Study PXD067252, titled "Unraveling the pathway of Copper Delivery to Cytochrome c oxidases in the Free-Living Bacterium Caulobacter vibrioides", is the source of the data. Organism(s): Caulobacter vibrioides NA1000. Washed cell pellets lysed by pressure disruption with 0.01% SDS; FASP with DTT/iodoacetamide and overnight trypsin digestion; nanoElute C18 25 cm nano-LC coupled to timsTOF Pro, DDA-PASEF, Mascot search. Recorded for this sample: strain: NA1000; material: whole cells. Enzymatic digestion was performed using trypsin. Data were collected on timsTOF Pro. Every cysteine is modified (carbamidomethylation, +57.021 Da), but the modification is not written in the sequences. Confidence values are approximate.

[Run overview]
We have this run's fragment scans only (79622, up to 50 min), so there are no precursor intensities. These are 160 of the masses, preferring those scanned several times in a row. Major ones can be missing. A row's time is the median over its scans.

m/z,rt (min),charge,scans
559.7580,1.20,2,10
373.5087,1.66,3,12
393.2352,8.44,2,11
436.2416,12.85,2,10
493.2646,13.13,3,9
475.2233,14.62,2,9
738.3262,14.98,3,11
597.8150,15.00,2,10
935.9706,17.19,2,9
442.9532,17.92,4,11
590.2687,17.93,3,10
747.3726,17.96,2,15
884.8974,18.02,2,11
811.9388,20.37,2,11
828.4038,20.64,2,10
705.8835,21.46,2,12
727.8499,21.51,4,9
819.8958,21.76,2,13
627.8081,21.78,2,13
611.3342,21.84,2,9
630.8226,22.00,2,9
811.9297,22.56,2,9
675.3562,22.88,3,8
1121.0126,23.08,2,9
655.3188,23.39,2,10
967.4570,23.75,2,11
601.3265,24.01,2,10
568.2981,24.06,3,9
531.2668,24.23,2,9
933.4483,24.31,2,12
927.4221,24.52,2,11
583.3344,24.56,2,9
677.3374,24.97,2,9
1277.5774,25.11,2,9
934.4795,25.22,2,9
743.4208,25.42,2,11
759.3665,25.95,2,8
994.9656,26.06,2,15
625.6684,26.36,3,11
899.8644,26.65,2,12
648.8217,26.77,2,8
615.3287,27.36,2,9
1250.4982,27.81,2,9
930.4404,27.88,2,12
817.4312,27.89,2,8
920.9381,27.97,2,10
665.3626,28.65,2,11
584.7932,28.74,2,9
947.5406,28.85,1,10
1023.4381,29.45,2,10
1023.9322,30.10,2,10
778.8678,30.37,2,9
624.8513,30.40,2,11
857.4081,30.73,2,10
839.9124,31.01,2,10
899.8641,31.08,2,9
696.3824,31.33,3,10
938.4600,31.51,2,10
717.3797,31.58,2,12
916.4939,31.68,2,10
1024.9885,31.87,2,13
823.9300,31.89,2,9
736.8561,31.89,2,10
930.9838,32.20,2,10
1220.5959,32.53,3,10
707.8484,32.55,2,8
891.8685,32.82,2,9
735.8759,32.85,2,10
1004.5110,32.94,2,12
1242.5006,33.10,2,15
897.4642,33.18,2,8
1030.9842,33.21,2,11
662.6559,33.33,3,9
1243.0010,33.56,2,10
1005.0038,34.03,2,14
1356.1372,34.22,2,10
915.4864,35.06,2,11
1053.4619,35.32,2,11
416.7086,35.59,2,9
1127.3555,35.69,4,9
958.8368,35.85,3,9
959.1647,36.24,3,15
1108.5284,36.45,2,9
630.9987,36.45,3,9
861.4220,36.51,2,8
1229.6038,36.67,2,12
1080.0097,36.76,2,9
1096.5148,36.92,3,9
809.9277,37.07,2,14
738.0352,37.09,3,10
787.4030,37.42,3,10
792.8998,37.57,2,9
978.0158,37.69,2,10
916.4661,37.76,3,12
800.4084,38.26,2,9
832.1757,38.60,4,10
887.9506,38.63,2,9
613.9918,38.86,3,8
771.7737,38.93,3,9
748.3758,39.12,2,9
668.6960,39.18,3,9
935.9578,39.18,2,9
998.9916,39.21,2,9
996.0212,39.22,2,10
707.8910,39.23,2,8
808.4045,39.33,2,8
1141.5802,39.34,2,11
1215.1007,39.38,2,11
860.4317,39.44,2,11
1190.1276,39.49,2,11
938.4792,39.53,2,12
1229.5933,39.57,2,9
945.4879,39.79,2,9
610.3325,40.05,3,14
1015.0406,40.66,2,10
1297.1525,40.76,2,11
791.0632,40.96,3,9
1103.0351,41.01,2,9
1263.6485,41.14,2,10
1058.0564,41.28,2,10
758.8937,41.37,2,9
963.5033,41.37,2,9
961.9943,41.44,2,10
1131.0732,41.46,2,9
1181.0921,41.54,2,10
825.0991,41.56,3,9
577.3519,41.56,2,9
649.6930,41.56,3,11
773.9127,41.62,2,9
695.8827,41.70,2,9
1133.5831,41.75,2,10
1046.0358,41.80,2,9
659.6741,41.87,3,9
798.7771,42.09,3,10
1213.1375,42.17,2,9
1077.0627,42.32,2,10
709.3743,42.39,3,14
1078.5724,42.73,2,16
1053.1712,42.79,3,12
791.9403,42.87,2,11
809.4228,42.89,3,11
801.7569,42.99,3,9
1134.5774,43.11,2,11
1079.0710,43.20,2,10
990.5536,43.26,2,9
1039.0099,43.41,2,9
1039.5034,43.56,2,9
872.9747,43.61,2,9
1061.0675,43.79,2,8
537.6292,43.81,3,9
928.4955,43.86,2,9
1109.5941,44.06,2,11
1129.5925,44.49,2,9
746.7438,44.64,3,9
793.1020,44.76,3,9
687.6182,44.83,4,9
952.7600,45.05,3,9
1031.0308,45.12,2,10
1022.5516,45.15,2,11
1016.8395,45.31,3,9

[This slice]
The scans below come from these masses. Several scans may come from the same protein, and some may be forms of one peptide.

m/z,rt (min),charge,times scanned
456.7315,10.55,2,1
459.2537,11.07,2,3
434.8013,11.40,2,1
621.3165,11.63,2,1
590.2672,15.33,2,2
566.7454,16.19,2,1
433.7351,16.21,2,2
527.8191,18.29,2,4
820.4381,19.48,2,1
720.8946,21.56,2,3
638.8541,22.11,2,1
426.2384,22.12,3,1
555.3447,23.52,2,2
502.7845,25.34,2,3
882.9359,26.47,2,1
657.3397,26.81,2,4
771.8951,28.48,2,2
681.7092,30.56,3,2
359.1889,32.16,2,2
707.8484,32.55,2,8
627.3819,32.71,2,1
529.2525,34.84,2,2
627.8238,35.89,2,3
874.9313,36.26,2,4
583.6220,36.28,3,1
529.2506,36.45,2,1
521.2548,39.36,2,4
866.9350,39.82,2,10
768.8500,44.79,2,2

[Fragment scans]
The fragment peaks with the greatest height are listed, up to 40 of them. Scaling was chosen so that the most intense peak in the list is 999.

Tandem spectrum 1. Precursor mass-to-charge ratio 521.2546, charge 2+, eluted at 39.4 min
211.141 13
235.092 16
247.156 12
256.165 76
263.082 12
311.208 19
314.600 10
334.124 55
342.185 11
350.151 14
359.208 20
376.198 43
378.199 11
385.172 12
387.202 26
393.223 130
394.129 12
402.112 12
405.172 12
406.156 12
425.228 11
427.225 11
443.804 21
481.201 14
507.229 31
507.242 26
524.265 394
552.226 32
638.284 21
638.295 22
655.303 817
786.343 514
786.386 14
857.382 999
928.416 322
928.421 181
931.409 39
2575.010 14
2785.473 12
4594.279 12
Peak assignments: [(393.223, "y3 +FAR"), (524.265, "y4 +M"), (655.303, "y5 +M"), (786.343, "y6 +M"), (857.382, "y7 +A"), (928.421, "y8 +A"), (256.165, "b3 +LAA"), (387.202, "b4 +M"), (376.198, "y3-NH3"), (507.242, "y4-NH3"), (359.208, "a4"), (334.124, "internal AMM"), (350.151, "internal MFA"), (394.129, "internal MMM")]
Best match: LAAMMMFAR 99%

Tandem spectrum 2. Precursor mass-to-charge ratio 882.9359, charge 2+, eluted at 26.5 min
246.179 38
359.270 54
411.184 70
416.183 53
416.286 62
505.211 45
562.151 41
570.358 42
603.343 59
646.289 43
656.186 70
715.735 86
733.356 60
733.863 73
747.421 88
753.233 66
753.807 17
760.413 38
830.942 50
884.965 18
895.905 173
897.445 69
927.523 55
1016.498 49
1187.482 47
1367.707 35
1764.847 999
Peak assignments: [(246.179, "y2 +VK"), (359.270, "y3 +L"), (416.286, "y4 +G"), (570.358, "y6-CH4SO"), (1764.847, "prec")]
Best match: DGKPM(ox)ETIQDM(ox)AGLVK 60%

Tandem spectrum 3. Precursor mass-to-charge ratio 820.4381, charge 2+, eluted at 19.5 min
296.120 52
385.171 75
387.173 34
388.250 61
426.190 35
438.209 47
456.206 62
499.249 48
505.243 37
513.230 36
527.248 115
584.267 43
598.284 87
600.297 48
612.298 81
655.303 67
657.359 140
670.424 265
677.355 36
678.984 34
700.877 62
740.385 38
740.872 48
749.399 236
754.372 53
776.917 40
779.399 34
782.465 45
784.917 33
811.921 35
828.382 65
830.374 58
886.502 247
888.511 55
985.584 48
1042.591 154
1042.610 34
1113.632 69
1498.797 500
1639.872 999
Peak assignments: [(388.250, "y4"), (670.424, "y7 +PGK"), (886.502, "y9 +SE"), (985.584, "y10 +V"), (1042.591, "y11 +G"), (1113.632, "y12 +A"), (657.359, "y14++ +EA"), (700.877, "y15++ +S"), (749.399, "y16++ +P"), (784.917, "y17++ +A"), (456.206, "b5"), (527.248, "b6 +A"), (598.284, "b7 +A"), (655.303, "b8 +G"), (754.372, "b9 +V"), (740.385, "y16-H2O++"), (499.249, "a6"), (811.921, "prec-NH3++"), (1639.872, "prec"), (385.171, "internal APSE"), (513.230, "internal PSEAAG")]
Best match: AAPSEAAGVSEPGKAAVK 99%

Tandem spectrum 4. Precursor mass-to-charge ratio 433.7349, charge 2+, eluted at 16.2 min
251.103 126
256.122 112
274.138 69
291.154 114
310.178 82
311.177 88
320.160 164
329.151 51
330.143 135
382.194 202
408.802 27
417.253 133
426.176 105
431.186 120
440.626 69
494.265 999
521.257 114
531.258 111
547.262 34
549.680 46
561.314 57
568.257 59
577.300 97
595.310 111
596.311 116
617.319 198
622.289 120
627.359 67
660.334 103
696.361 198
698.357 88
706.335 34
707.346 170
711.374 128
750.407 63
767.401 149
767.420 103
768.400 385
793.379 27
Peak assignments: [(310.178, "y2 +YK"), (494.265, "y4 +PS"), (595.310, "y5 +T"), (696.361, "y6 +T"), (767.401, "y7 +A"), (577.300, "y5-H2O")]
Best match: VATTPSYK 99%

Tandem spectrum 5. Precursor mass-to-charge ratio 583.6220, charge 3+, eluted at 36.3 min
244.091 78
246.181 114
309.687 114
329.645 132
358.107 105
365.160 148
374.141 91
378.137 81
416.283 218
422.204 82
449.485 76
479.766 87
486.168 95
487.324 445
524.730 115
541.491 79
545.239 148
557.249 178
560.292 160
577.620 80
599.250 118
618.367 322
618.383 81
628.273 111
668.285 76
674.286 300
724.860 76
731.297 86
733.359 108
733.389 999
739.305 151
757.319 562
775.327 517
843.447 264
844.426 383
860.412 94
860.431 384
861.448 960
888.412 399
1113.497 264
Peak assignments: [(246.181, "y2 +VK"), (416.283, "y4 +GL"), (487.324, "y5 +A"), (618.367, "y6 +M"), (309.687, "y6++"), (733.389, "y7 +D"), (861.448, "y8 +Q"), (724.860, "y13++"), (545.239, "b5"), (674.286, "b6 +E"), (775.327, "b7 +T"), (888.412, "b8 +I"), (843.447, "y8-H2O"), (844.426, "y8-NH3"), (757.319, "b7-H2O"), (1113.497, "b10-H2O"), (557.249, "b10-H2O++"), (577.620, "prec-H2O+++"), (244.091, "internal QD"), (374.141, "internal PM(ox)E")]
Best match: DGKPM(ox)ETIQDMAGLVK 99%

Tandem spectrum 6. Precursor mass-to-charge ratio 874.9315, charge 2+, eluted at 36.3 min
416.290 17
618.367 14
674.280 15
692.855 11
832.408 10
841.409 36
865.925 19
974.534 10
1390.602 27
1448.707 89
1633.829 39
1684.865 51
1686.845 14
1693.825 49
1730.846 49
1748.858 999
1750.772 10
Same neutral mass as scan 5, at another charge and at about the same time. Recurring here: scan 5's b6, y4 and y6.
Peak assignments: [(416.290, "y4"), (618.367, "y6 +MA"), (974.534, "y9 +IQD"), (1448.707, "y13"), (1633.829, "y15 +GK"), (674.280, "b6"), (1390.602, "b13"), (865.925, "prec-H2O++"), (1748.858, "prec")]
Best match: DGKPM(ox)ETIQDMAGLVK 90%

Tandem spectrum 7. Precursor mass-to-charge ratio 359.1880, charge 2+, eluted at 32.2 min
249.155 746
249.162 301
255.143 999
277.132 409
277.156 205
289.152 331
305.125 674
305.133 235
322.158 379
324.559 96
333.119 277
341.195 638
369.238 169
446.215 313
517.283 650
Peak assignments: none made
Best match: unidentified

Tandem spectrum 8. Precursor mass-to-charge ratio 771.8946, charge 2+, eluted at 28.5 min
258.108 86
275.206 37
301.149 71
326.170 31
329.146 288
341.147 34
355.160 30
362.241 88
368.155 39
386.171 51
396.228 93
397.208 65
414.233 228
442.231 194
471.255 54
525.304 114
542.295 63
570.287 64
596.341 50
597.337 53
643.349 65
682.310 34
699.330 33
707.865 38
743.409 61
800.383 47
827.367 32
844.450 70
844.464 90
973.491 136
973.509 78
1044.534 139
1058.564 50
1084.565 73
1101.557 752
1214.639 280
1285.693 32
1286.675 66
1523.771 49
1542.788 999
Peak assignments: [(275.206, "y2 +KK"), (362.241, "y3 +S"), (525.304, "y4 +Y"), (596.341, "y5 +A"), (743.409, "y6 +F"), (844.450, "y7 +T"), (973.491, "y8 +E"), (1044.534, "y9 +A"), (1101.557, "y10 +G"), (1214.639, "y11 +L"), (1285.693, "y12 +A"), (643.349, "y12++"), (707.865, "y13++ +E"), (258.108, "b3 +GAE"), (329.146, "b4 +A"), (442.231, "b5 +L"), (570.287, "b7 +GA"), (699.330, "b8 +E"), (800.383, "b9 +T"), (301.149, "a4"), (414.233, "a5"), (542.295, "a7"), (1542.788, "prec")]
Best match: GAEALGAETFAYSKK 99%

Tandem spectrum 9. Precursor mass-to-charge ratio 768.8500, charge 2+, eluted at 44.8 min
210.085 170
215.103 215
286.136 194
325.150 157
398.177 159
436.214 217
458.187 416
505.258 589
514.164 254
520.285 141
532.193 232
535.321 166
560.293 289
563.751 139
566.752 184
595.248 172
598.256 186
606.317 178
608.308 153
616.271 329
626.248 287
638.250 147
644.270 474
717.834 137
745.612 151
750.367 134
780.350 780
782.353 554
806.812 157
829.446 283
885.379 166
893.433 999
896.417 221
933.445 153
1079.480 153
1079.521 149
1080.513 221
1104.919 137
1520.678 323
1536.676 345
Peak assignments: [(505.258, "y4"), (780.350, "y6 +QM(ox)"), (893.433, "y7 +L"), (1079.521, "y8 +W"), (458.187, "b4"), (644.270, "b5 +W"), (325.150, "b3-H2O"), (626.248, "b5-H2O"), (616.271, "a5")]
Best match: DLNDWLQM(ox)AMQR 90%

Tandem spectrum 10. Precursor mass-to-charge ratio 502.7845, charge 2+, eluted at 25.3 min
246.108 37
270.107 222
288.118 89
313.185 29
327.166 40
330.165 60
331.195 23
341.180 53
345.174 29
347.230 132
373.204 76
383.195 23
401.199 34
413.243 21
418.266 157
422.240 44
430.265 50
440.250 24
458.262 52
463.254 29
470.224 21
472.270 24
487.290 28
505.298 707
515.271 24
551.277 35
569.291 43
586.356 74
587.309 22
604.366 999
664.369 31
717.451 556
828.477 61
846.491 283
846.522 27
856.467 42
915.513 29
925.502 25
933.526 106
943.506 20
Peak assignments: [(347.230, "y3 +SIK"), (418.266, "y4 +A"), (505.298, "y5 +S"), (604.366, "y6 +V"), (717.451, "y7 +I"), (846.491, "y8 +E"), (933.526, "y9 +S"), (288.118, "b3 +ASE"), (401.199, "b4 +I"), (587.309, "b6 +VS"), (487.290, "y5-H2O"), (586.356, "y6-H2O"), (828.477, "y8-H2O"), (915.513, "y9-H2O"), (458.262, "y9-H2O++"), (270.107, "b3-H2O"), (383.195, "b4-H2O"), (569.291, "b6-H2O"), (246.108, "internal SAS"), (330.165, "internal SEI"), (345.174, "internal VSAS")]
Best match: ASEIVSASIK 99%

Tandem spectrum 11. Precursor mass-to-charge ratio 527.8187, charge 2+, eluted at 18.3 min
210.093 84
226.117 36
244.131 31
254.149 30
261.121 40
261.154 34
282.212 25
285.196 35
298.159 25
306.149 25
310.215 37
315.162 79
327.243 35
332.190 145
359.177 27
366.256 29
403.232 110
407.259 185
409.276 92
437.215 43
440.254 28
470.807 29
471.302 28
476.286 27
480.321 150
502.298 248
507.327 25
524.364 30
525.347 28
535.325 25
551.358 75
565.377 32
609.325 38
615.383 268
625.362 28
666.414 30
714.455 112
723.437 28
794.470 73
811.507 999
Peak assignments: [(261.154, "y2 +NK"), (332.190, "y3 +A"), (403.232, "y4 +A"), (502.298, "y5 +V"), (615.383, "y6 +I"), (714.455, "y7 +V"), (811.507, "y8 +P"), (244.131, "b2 +DK"), (440.254, "b4 +PV"), (723.437, "b7 +IVA"), (794.470, "b8 +A"), (315.162, "y3-NH3"), (226.117, "b2-H2O"), (535.325, "b5-H2O"), (310.215, "internal PVI"), (480.321, "internal PVIVA"), (551.358, "internal PVIVAA")]
Best match: DKPVIVAANK 99%

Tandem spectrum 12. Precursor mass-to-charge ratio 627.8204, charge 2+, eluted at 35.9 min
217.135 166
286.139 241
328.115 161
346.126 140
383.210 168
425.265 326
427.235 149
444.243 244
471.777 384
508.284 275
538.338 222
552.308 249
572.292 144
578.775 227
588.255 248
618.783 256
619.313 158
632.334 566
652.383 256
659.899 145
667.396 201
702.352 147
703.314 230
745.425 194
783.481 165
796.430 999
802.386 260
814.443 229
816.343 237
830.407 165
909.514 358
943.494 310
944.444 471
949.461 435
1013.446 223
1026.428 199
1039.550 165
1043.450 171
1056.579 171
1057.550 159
Peak assignments: [(425.265, "y3 +LHR"), (538.338, "y4 +I"), (667.396, "y5 +E"), (796.430, "y6 +E"), (909.514, "y7 +I"), (346.126, "b3 +DTE"), (588.255, "b5 +IE"), (328.115, "b3-H2O"), (619.313, "prec-NH3++")]
Best match: DTEIEEILHR 99%

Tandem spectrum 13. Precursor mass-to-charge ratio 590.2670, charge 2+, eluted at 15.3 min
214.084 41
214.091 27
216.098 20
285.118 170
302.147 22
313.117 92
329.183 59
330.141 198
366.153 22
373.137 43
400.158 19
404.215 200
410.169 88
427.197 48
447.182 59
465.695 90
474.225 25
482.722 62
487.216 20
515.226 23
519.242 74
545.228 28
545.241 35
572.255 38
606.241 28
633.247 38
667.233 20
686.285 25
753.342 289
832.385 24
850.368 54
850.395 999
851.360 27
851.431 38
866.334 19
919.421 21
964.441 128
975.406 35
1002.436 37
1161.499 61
Peak assignments: [(404.215, "y4"), (519.242, "y5 +D"), (753.342, "y7 +YA"), (850.395, "y8 +P"), (964.441, "y9 +N"), (482.722, "y9++"), (216.098, "b3 +SGA"), (330.141, "b4 +N"), (427.197, "b5 +P"), (329.183, "y3-H2O"), (832.385, "y8-H2O"), (313.117, "b4-NH3"), (410.169, "b5-NH3"), (302.147, "a4"), (373.137, "internal ADGE")]
Best match: SGANPYADGEAK 90%

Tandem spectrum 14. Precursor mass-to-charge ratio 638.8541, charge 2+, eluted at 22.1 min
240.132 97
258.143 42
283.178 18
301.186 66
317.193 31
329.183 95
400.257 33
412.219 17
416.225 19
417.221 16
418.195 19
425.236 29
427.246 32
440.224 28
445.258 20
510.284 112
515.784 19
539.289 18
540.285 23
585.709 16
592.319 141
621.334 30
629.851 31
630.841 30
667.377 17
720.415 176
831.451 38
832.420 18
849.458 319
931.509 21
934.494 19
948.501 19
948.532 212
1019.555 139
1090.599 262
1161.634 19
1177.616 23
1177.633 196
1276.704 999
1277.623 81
Peak assignments: [(317.193, "y3 +AAR"), (592.319, "y5 +FQ"), (720.415, "y6 +K"), (849.458, "y7 +E"), (425.236, "y7++"), (948.532, "y8 +V"), (1019.555, "y9 +A"), (510.284, "y9++"), (1090.599, "y10 +A"), (1177.633, "y11 +S"), (258.143, "b3 +VSA"), (329.183, "b4 +A"), (831.451, "y7-H2O"), (416.225, "y7-H2O++"), (931.509, "y8-NH3"), (240.132, "b3-H2O"), (667.377, "b7-H2O"), (301.186, "a4"), (629.851, "prec-H2O++"), (1276.704, "prec")]
Best match: VSAAVEKFQAAR 99%

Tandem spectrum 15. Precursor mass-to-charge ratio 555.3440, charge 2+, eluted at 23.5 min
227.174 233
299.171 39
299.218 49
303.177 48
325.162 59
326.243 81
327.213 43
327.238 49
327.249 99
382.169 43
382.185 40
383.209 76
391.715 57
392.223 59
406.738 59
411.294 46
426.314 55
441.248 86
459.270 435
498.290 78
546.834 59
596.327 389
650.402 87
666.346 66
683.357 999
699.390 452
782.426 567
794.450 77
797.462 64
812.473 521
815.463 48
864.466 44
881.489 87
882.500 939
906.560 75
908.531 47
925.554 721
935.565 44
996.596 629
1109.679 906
Peak assignments: [(699.390, "y7"), (812.473, "y8 +I"), (406.738, "y8++"), (925.554, "y9 +I"), (996.596, "y10 +A"), (411.294, "b4"), (906.560, "b9"), (908.531, "y9-NH3"), (546.834, "prec-NH3++"), (1109.679, "prec"), (327.213, "internal IGR")]
Best match: IAIIGRPNAGK 99%
Looks chimeric with: LIVVSHGVAGR, charge 2, m/z 554.34; its peaks: b2 227.174, y3 303.177, b3 326.243, y5 459.270, y6 596.327, y7 683.357, y8 782.426, y9 881.489

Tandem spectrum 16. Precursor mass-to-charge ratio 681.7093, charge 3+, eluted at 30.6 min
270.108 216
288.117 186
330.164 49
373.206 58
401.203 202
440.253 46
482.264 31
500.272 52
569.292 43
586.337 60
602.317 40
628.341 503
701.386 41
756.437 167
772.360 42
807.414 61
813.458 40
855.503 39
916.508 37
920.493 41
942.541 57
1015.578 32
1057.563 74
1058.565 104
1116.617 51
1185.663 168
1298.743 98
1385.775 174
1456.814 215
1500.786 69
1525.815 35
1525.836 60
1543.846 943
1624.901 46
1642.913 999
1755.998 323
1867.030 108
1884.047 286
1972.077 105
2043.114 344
Relative to scan 10, this peptide measures about 1038.55 Da heavier. Recurring here: scan 10's b3 and b4. Moved by the same mass: scan 10's y3 to 1385.775 (y12 here), y4 to 1456.814 (y13 here), y5 to 1543.846 (y14 here), y6 to 1642.913 (y15 here), y7 to 1755.998 (y16 here).
Peak assignments: [(628.341, "y5"), (756.437, "y6 +K"), (855.503, "y7 +V"), (942.541, "y8 +S"), (1057.563, "y9 +D"), (1185.663, "y10 +K"), (1298.743, "y11 +I"), (1385.775, "y12 +S"), (1456.814, "y13 +A"), (1543.846, "y14 +S"), (1642.913, "y15 +V"), (1755.998, "y16 +I"), (1972.077, "y18 +SE"), (288.117, "b3 +ASE"), (401.203, "b4 +I"), (500.272, "b5 +V"), (813.458, "b16++"), (1525.836, "y14-H2O"), (1624.901, "y15-H2O"), (1867.030, "y17-H2O"), (270.108, "b3-H2O"), (482.264, "b5-H2O"), (569.292, "b6-H2O"), (373.206, "a4"), (2043.114, "prec"), (330.164, "internal SEI")]
Best match: ASEIVSASIKDSVKPLNER 99%
Looks chimeric with: M(ox)VAVEPEASPVLSGGAPGPHK, charge 3, m/z 682.68; its peaks: b7 772.360, y9 807.414, y10 920.493, y12 1116.617, y16 1500.786

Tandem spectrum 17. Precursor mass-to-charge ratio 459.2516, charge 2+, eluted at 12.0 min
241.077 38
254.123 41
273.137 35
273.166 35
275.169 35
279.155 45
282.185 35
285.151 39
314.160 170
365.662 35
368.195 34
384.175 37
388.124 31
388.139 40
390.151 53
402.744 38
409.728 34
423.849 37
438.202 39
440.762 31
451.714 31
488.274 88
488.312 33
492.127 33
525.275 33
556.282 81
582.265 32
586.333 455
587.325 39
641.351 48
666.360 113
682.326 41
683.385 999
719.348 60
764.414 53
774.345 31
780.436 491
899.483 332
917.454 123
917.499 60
Peak assignments: [(586.333, "y6"), (683.385, "y7 +P"), (780.436, "y8 +P"), (285.151, "y6-NH3++"), (666.360, "y7-NH3"), (314.160, "b3-H2O"), (917.499, "prec")]
Best match: HPPPAVSGR 90%

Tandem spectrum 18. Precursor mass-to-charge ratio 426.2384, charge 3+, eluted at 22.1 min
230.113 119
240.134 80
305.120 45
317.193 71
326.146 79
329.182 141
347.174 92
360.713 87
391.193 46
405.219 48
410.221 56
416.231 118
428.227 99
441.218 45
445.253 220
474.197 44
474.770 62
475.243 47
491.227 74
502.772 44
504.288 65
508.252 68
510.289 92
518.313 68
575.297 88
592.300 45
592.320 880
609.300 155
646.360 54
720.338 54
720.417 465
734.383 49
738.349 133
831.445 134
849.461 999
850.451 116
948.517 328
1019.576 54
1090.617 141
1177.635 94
The same neutral mass as scan 14, in a different charge state and at about the same time. Recurring here: that scan's y5, y6, y7, y8, y9, y9++, y10 and y11.
Peak assignments: [(317.193, "y3 +AAR"), (445.253, "y4 +Q"), (592.320, "y5 +F"), (720.417, "y6 +K"), (360.713, "y6++"), (849.461, "y7 +E"), (948.517, "y8 +V"), (474.770, "y8++"), (1019.576, "y9 +A"), (510.289, "y9++"), (1090.617, "y10 +A"), (1177.635, "y11 +S"), (329.182, "b4"), (428.227, "y4-NH3"), (575.297, "y5-NH3"), (831.445, "y7-H2O"), (416.231, "y7-H2O++"), (240.134, "b3-H2O"), (230.113, "internal SAA"), (347.174, "internal FQA")]
Best match: VSAAVEKFQAAR 99%

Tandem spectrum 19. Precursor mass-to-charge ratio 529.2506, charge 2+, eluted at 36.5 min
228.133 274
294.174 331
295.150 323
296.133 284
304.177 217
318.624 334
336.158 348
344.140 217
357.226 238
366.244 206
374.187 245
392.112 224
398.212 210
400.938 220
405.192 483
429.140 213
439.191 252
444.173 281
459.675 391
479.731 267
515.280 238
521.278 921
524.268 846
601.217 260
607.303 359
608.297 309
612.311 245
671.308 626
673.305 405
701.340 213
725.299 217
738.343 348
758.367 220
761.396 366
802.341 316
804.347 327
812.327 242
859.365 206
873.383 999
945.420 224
Compared with scan 1, this peptide measures about 15.99 Da heavier. Shared peaks include scan 1's y4. Moved by the same mass: that scan's y5 to 671.308, y6 to 802.341, y7 to 873.383.
Peak assignments: [(524.268, "y4"), (671.308, "y5 +M(ox)"), (336.158, "y5++"), (802.341, "y6 +M"), (873.383, "y7 +A"), (607.303, "y5-CH4SO"), (738.343, "y6-CH4SO")]
Best match: LAAMM(ox)MFAR 95%

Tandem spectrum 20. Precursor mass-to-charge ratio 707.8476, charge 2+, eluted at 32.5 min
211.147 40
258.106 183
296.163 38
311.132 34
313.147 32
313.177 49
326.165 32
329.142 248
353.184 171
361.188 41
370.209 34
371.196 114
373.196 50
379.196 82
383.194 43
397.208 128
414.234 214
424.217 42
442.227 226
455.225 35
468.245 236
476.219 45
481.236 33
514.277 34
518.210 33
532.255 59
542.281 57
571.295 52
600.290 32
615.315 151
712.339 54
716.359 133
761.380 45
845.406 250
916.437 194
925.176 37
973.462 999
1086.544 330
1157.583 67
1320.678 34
Against scan 8, the neutral mass is about 128.09 Da lighter. Recurring here: scan 8's b3, b4 and b5. Shifted by that mass: scan 8's y4 to 397.208 (y3 here), y5 to 468.245 (y4 here), y6 to 615.315 (y5 here), y7 to 716.359 (y6 here), y8 to 845.406 (y7 here).
Peak assignments: [(397.208, "y3 +YSK"), (468.245, "y4 +A"), (615.315, "y5 +F"), (716.359, "y6 +T"), (845.406, "y7 +E"), (916.437, "y8 +A"), (973.462, "y9 +G"), (1086.544, "y10 +L"), (1157.583, "y11 +A"), (258.106, "b3 +GAE"), (329.142, "b4 +A"), (442.227, "b5 +L"), (379.196, "y3-H2O"), (311.132, "b4-H2O"), (424.217, "b5-H2O"), (481.236, "b6-H2O"), (414.234, "a5")]
Best match: GAEALGAETFAYSK 99%

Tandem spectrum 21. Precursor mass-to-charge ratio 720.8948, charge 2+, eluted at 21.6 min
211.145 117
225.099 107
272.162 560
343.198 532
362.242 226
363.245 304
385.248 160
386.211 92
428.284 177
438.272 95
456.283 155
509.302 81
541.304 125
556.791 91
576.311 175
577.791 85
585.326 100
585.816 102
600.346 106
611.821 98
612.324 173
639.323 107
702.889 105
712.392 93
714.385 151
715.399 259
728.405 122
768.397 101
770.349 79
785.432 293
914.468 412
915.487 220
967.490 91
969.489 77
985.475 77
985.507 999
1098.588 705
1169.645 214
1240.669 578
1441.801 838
Peak assignments: [(362.242, "y3 +SKK"), (600.346, "y5 +TH"), (714.385, "y6 +N"), (785.432, "y7 +A"), (914.468, "y8 +E"), (985.507, "y9 +A"), (1098.588, "y10 +L"), (1169.645, "y11 +A"), (585.326, "y11++"), (1240.669, "y12 +A"), (272.162, "b3 +SLA"), (343.198, "b4 +A"), (456.283, "b5 +L"), (768.397, "y7-NH3"), (967.490, "y9-H2O"), (576.311, "y11-H2O++"), (611.821, "y12-H2O++"), (612.324, "y12-NH3++"), (438.272, "b5-H2O"), (509.302, "b6-H2O"), (639.323, "b13-NH3++"), (712.392, "prec-NH3++"), (225.099, "internal HS")]
Best match: SLAALAEANTHSKK 99%

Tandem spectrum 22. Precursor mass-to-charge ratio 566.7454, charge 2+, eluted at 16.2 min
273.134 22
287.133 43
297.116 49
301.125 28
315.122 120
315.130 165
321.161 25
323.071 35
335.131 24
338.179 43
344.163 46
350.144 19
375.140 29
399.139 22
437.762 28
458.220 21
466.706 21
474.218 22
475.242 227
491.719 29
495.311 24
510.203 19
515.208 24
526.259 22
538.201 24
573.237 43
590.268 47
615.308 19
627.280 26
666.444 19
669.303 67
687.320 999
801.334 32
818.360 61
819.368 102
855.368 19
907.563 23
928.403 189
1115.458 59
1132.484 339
Peak assignments: [(338.179, "y2 +YR"), (475.242, "y3 +H"), (590.268, "y4 +D"), (687.320, "y5 +P"), (344.163, "y5++"), (818.360, "y6 +M"), (315.130, "b3 +ADQ"), (573.237, "y4-NH3"), (669.303, "y5-H2O"), (801.334, "y6-NH3"), (928.403, "y7-H2O"), (297.116, "b3-H2O"), (287.133, "a3"), (1132.484, "prec"), (350.144, "internal PDH")]
Best match: ADQMPDHYR 99%

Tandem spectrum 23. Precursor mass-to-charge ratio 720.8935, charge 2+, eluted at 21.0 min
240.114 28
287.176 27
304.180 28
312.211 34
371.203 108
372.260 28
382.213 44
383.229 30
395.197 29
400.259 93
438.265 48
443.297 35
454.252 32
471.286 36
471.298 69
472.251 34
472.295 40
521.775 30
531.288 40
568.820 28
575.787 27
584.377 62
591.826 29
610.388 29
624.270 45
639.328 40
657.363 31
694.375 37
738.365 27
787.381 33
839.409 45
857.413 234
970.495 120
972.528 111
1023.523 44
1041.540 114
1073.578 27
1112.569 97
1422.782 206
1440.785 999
Peak assignments: [(371.203, "y3 +HSK"), (472.251, "y4 +T"), (857.413, "y8"), (970.495, "y9 +L"), (1041.540, "y10 +A"), (1112.569, "y11 +A"), (400.259, "b4"), (471.298, "b5 +A"), (584.377, "b6 +L"), (639.328, "y6-H2O"), (839.409, "y8-H2O"), (1023.523, "y10-H2O"), (383.229, "b4-NH3"), (372.260, "a4"), (443.297, "a5"), (1440.785, "prec")]
Best match: KSLAALAEANTHSK 90%

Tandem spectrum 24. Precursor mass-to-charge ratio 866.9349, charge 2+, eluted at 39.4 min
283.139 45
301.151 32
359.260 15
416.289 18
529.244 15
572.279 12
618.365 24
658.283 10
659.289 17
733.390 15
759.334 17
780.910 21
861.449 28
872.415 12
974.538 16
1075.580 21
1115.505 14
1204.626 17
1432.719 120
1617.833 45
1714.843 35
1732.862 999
Compared with scan 5, this peptide measures about 15.99 Da lighter. Recurring here: that scan's y4, y6, y7 and y8. Moved by the same mass: that scan's b5 to 529.244, b6 to 658.283, b7 to 759.334, b8 to 872.415.
Peak assignments: [(416.289, "y4"), (618.365, "y6 +MA"), (733.390, "y7 +D"), (861.449, "y8 +Q"), (974.538, "y9 +I"), (1075.580, "y10 +T"), (1204.626, "y11 +E"), (1432.719, "y13 +PM"), (780.910, "y14++ +K"), (1617.833, "y15 +G"), (301.151, "b3 +DGK"), (529.244, "b5 +PM"), (658.283, "b6 +E"), (759.334, "b7 +T"), (872.415, "b8 +I"), (1115.505, "b10 +QD"), (659.289, "b12++ +MA"), (283.139, "b3-H2O"), (1732.862, "prec"), (572.279, "internal PMETI")]
Best match: DGKPMETIQDMAGLVK 99%

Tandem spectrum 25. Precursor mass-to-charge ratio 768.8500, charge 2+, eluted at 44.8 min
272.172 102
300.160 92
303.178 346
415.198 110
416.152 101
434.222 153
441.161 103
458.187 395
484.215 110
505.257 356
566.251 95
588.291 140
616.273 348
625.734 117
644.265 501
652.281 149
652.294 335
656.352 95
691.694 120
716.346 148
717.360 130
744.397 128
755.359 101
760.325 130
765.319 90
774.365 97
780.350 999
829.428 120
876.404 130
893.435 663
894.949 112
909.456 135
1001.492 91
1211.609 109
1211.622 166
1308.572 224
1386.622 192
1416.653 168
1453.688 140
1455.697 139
Same precursor as scan 9 and at about the same time. The peaks in common include scan 9's b4, b5, y4, y6 and y7.
Peak assignments: [(303.178, "y2 +QR"), (434.222, "y3 +M"), (505.257, "y4 +A"), (652.294, "y5 +M(ox)"), (780.350, "y6 +Q"), (893.435, "y7 +L"), (1308.572, "y10 +NDW"), (458.187, "b4"), (644.265, "b5 +W"), (588.291, "y5-CH4SO"), (876.404, "y7-NH3"), (441.161, "b4-NH3"), (616.273, "a5"), (760.325, "prec-NH3++"), (415.198, "internal DWL")]
Best match: DLNDWLQM(ox)AMQR 99%

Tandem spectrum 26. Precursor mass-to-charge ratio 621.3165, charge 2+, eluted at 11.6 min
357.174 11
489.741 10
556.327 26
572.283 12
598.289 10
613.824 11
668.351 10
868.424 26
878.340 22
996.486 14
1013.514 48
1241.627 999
Peak assignments: [(556.327, "y4"), (1013.514, "y8"), (357.174, "b3 +VEQ"), (668.351, "y5-NH3"), (868.424, "y7-NH3"), (996.486, "y8-NH3"), (1241.627, "prec")]
Best match: VEQAEEPQRR 90%

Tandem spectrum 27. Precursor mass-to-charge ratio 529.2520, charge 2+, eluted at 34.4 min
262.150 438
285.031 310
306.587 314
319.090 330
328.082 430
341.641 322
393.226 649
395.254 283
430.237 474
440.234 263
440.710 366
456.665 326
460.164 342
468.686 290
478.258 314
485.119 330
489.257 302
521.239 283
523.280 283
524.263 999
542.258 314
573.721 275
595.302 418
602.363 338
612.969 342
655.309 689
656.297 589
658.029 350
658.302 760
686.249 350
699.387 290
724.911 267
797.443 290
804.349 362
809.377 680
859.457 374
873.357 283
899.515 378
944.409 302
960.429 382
Against scan 1, the neutral mass is about 15.99 Da heavier. The peaks in common include that scan's y3, y4 and y5. Shifted by that mass: that scan's y8 to 944.409.
Peak assignments: [(393.226, "y3 +FAR"), (524.263, "y4 +M"), (655.309, "y5 +M"), (944.409, "y8 +AAM(ox)"), (809.377, "y7-CH4SO")]
Best match: LAAM(ox)MMFAR 95%

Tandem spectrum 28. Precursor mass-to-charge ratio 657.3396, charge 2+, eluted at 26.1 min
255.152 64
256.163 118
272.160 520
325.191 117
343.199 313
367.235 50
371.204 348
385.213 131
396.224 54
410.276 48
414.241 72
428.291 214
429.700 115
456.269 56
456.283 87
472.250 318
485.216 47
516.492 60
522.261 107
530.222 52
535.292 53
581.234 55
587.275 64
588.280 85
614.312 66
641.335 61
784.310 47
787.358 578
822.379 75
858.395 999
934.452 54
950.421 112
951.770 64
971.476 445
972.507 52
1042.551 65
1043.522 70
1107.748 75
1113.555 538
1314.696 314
Compared with scan 21, the neutral mass is about 127.11 Da lighter. The peaks in common include that scan's b3, b4 and b5. Moved by the same mass: scan 21's y6 to 587.275 (y5 here), y8 to 787.358 (y7 here), y9 to 858.395 (y8 here), y10 to 971.476 (y9 here), y12 to 1113.555 (y11 here).
Peak assignments: [(371.204, "y3 +HSK"), (472.250, "y4 +T"), (587.275, "y5 +N(deam)"), (787.358, "y7 +EA"), (858.395, "y8 +A"), (429.700, "y8++"), (971.476, "y9 +L"), (1113.555, "y11 +AA"), (272.160, "b3 +SLA"), (343.199, "b4 +A"), (456.283, "b5 +L"), (325.191, "b4-H2O"), (256.163, "internal LAA")]
Best match: SLAALAEAN(deam)THSK 99%

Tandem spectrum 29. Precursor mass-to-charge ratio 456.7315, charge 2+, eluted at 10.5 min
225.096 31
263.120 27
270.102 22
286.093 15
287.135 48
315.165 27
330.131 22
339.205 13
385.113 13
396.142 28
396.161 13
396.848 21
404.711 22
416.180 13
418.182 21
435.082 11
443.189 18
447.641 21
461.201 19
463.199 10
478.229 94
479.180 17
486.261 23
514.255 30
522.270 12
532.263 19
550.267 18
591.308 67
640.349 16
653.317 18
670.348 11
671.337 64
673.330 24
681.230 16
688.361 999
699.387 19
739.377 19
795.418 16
Peak assignments: [(478.229, "y4"), (591.308, "y5 +L"), (688.361, "y6 +P"), (225.096, "b2 +SH"), (522.270, "b5 +PLS"), (287.135, "y2-NH3"), (461.201, "y4-NH3"), (670.348, "y6-H2O"), (671.337, "y6-NH3")]
Best match: SHPLSSER 99%

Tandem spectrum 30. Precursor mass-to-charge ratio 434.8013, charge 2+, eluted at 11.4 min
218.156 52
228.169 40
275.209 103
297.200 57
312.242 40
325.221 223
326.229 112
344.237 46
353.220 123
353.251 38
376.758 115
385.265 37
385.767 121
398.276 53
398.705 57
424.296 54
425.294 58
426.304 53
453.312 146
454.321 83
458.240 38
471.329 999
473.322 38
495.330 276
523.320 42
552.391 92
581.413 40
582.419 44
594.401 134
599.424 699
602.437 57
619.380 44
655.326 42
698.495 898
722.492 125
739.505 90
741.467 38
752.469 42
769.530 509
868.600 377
Peak assignments: [(275.209, "y2 +KK"), (471.329, "y4 +PV"), (599.424, "y5 +K"), (698.495, "y6 +V"), (769.530, "y7 +A"), (385.265, "y7++"), (398.276, "b4"), (495.330, "b5 +P"), (594.401, "b6 +V"), (722.492, "b7 +K"), (376.758, "y7-NH3++"), (868.600, "prec"), (228.169, "internal VK"), (325.221, "internal VKP"), (424.296, "internal VKPV")]
Best match: VAVKPVKK 99%

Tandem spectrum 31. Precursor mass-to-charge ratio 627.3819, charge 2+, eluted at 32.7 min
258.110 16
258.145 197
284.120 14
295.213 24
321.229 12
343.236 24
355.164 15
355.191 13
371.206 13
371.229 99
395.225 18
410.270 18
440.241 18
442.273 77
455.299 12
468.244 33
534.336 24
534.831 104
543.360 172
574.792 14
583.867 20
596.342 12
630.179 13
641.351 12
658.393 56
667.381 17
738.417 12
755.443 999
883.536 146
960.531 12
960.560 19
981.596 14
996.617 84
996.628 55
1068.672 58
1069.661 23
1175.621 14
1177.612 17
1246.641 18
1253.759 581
Peak assignments: [(543.360, "y5"), (658.393, "y6 +D"), (755.443, "y7 +P"), (883.536, "y8 +K"), (442.273, "y8++"), (996.617, "y9 +L"), (534.336, "y10++ +A"), (583.867, "y11++ +V"), (258.145, "b3 +SVA"), (371.229, "b4 +L"), (455.299, "y4-NH3"), (641.351, "y6-NH3"), (738.417, "y7-NH3"), (343.236, "a4"), (1253.759, "prec"), (258.110, "internal DAA"), (355.164, "internal PDAA"), (468.244, "internal PDAAL")]
Best match: SVALKPDAALLR 99%

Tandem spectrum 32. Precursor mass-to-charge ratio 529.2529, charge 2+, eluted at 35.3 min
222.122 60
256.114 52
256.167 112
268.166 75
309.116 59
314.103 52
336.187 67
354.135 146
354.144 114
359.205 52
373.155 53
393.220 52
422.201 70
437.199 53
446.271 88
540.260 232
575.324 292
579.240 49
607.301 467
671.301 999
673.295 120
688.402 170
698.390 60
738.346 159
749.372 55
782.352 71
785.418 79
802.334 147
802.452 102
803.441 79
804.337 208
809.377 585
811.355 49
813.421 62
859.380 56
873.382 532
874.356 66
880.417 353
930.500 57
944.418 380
The same precursor as scan 19. A modification may sit on another residue here, which would move the fragments between the two sites. Shared peaks include scan 19's y5, y6 and y7.
Peak assignments: [(393.220, "y3 +FAR"), (540.260, "y4 +M(ox)"), (671.301, "y5 +M"), (802.334, "y6 +M"), (873.382, "y7 +A"), (437.199, "y7++"), (944.418, "y8 +A"), (256.167, "b3 +LAA"), (607.301, "y5-CH4SO"), (738.346, "y6-CH4SO"), (809.377, "y7-CH4SO"), (880.417, "y8-CH4SO")]
Best match: LAAMMM(ox)FAR 98%

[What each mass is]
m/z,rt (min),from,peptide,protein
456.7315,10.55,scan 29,SHPLSSER,Zinc metalloprotease (A0A0H3C7U4)
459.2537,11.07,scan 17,HPPPAVSGR,der
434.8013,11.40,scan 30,VAVKPVKK,der
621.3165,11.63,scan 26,VEQAEEPQRR,Zinc metalloprotease (A0A0H3C7U4)
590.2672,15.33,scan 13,SGANPYADGEAK,der
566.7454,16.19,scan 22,ADQMPDHYR,der
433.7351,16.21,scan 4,VATTPSYK,der
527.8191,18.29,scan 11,DKPVIVAANK,der
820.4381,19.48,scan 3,AAPSEAAGVSEPGKAAVK,der
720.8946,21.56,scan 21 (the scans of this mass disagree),SLAALAEANTHSKK,"PHB granule-associated protein, phasin2 (A0A0H3CBK2)"
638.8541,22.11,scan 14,VSAAVEKFQAAR,"PHB granule-associated protein, phasin2 (A0A0H3CBK2)"
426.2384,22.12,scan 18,VSAAVEKFQAAR,"PHB granule-associated protein, phasin2 (A0A0H3CBK2)"
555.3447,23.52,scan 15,IAIIGRPNAGK,der
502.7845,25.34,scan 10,ASEIVSASIK,"PHB granule-associated protein, phasin2 (A0A0H3CBK2)"
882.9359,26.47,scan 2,DGKPM(ox)ETIQDM(ox)AGLVK (uncertain),"nuoN, if the peptide is right"
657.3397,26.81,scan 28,SLAALAEAN(deam)THSK,"PHB granule-associated protein, phasin2 (A0A0H3CBK2)"
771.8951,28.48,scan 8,GAEALGAETFAYSKK,"PHB granule-associated protein, phasin2 (A0A0H3CBK2)"
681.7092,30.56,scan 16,ASEIVSASIKDSVKPLNER,"PHB granule-associated protein, phasin2 (A0A0H3CBK2)"
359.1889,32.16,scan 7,unassigned,-
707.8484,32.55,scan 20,GAEALGAETFAYSK,"PHB granule-associated protein, phasin2 (A0A0H3CBK2)"
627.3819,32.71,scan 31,SVALKPDAALLR,Zinc metalloprotease (A0A0H3C7U4)
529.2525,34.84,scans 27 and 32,LAAMMM(ox)FAR,nuoN
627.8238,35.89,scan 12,DTEIEEILHR,Zinc metalloprotease (A0A0H3C7U4)
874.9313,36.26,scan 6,DGKPM(ox)ETIQDMAGLVK,nuoN
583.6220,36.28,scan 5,DGKPM(ox)ETIQDMAGLVK,nuoN
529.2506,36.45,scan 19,LAAMM(ox)MFAR,nuoN
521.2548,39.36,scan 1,LAAMMMFAR,nuoN
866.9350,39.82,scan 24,DGKPMETIQDMAGLVK,nuoN
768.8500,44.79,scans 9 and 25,DLNDWLQM(ox)AMQR,der

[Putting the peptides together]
- Scans 1, 5, 6, 19, 24, 27 and 32: 2 peptides of NADH-quinone oxidoreductase subunit N (nuoN, A0A0H3CAW8). These scans cover residues 251-259 and 351-366 of its 486 residues. Scan 2 may belong here too.
- Scans 3, 4, 9, 11, 13, 15, 17, 22, 25 and 30: 9 peptides of GTPase Der (der, A0A0H3CA55). These scans cover residues 111-120, 181-191, 361-381, 405-413, 437-448, 501-508, 516-533 and 546-553 of its 588 residues.
- Scans 8, 10, 14, 16, 18, 20, 21, 23 and 28: 8 peptides of PHB granule-associated protein, phasin2 (CCNA_02242, A0A0H3CBK2). These scans cover residues 28-42, 57-71 and 114-144 of its 144 residues.
- Scans 12, 26, 29 and 31: 4 peptides of Zinc metalloprotease (CCNA_01955, A0A0H3C7U4). These scans cover residues 44-53, 222-229 and 332-353 of its 473 residues.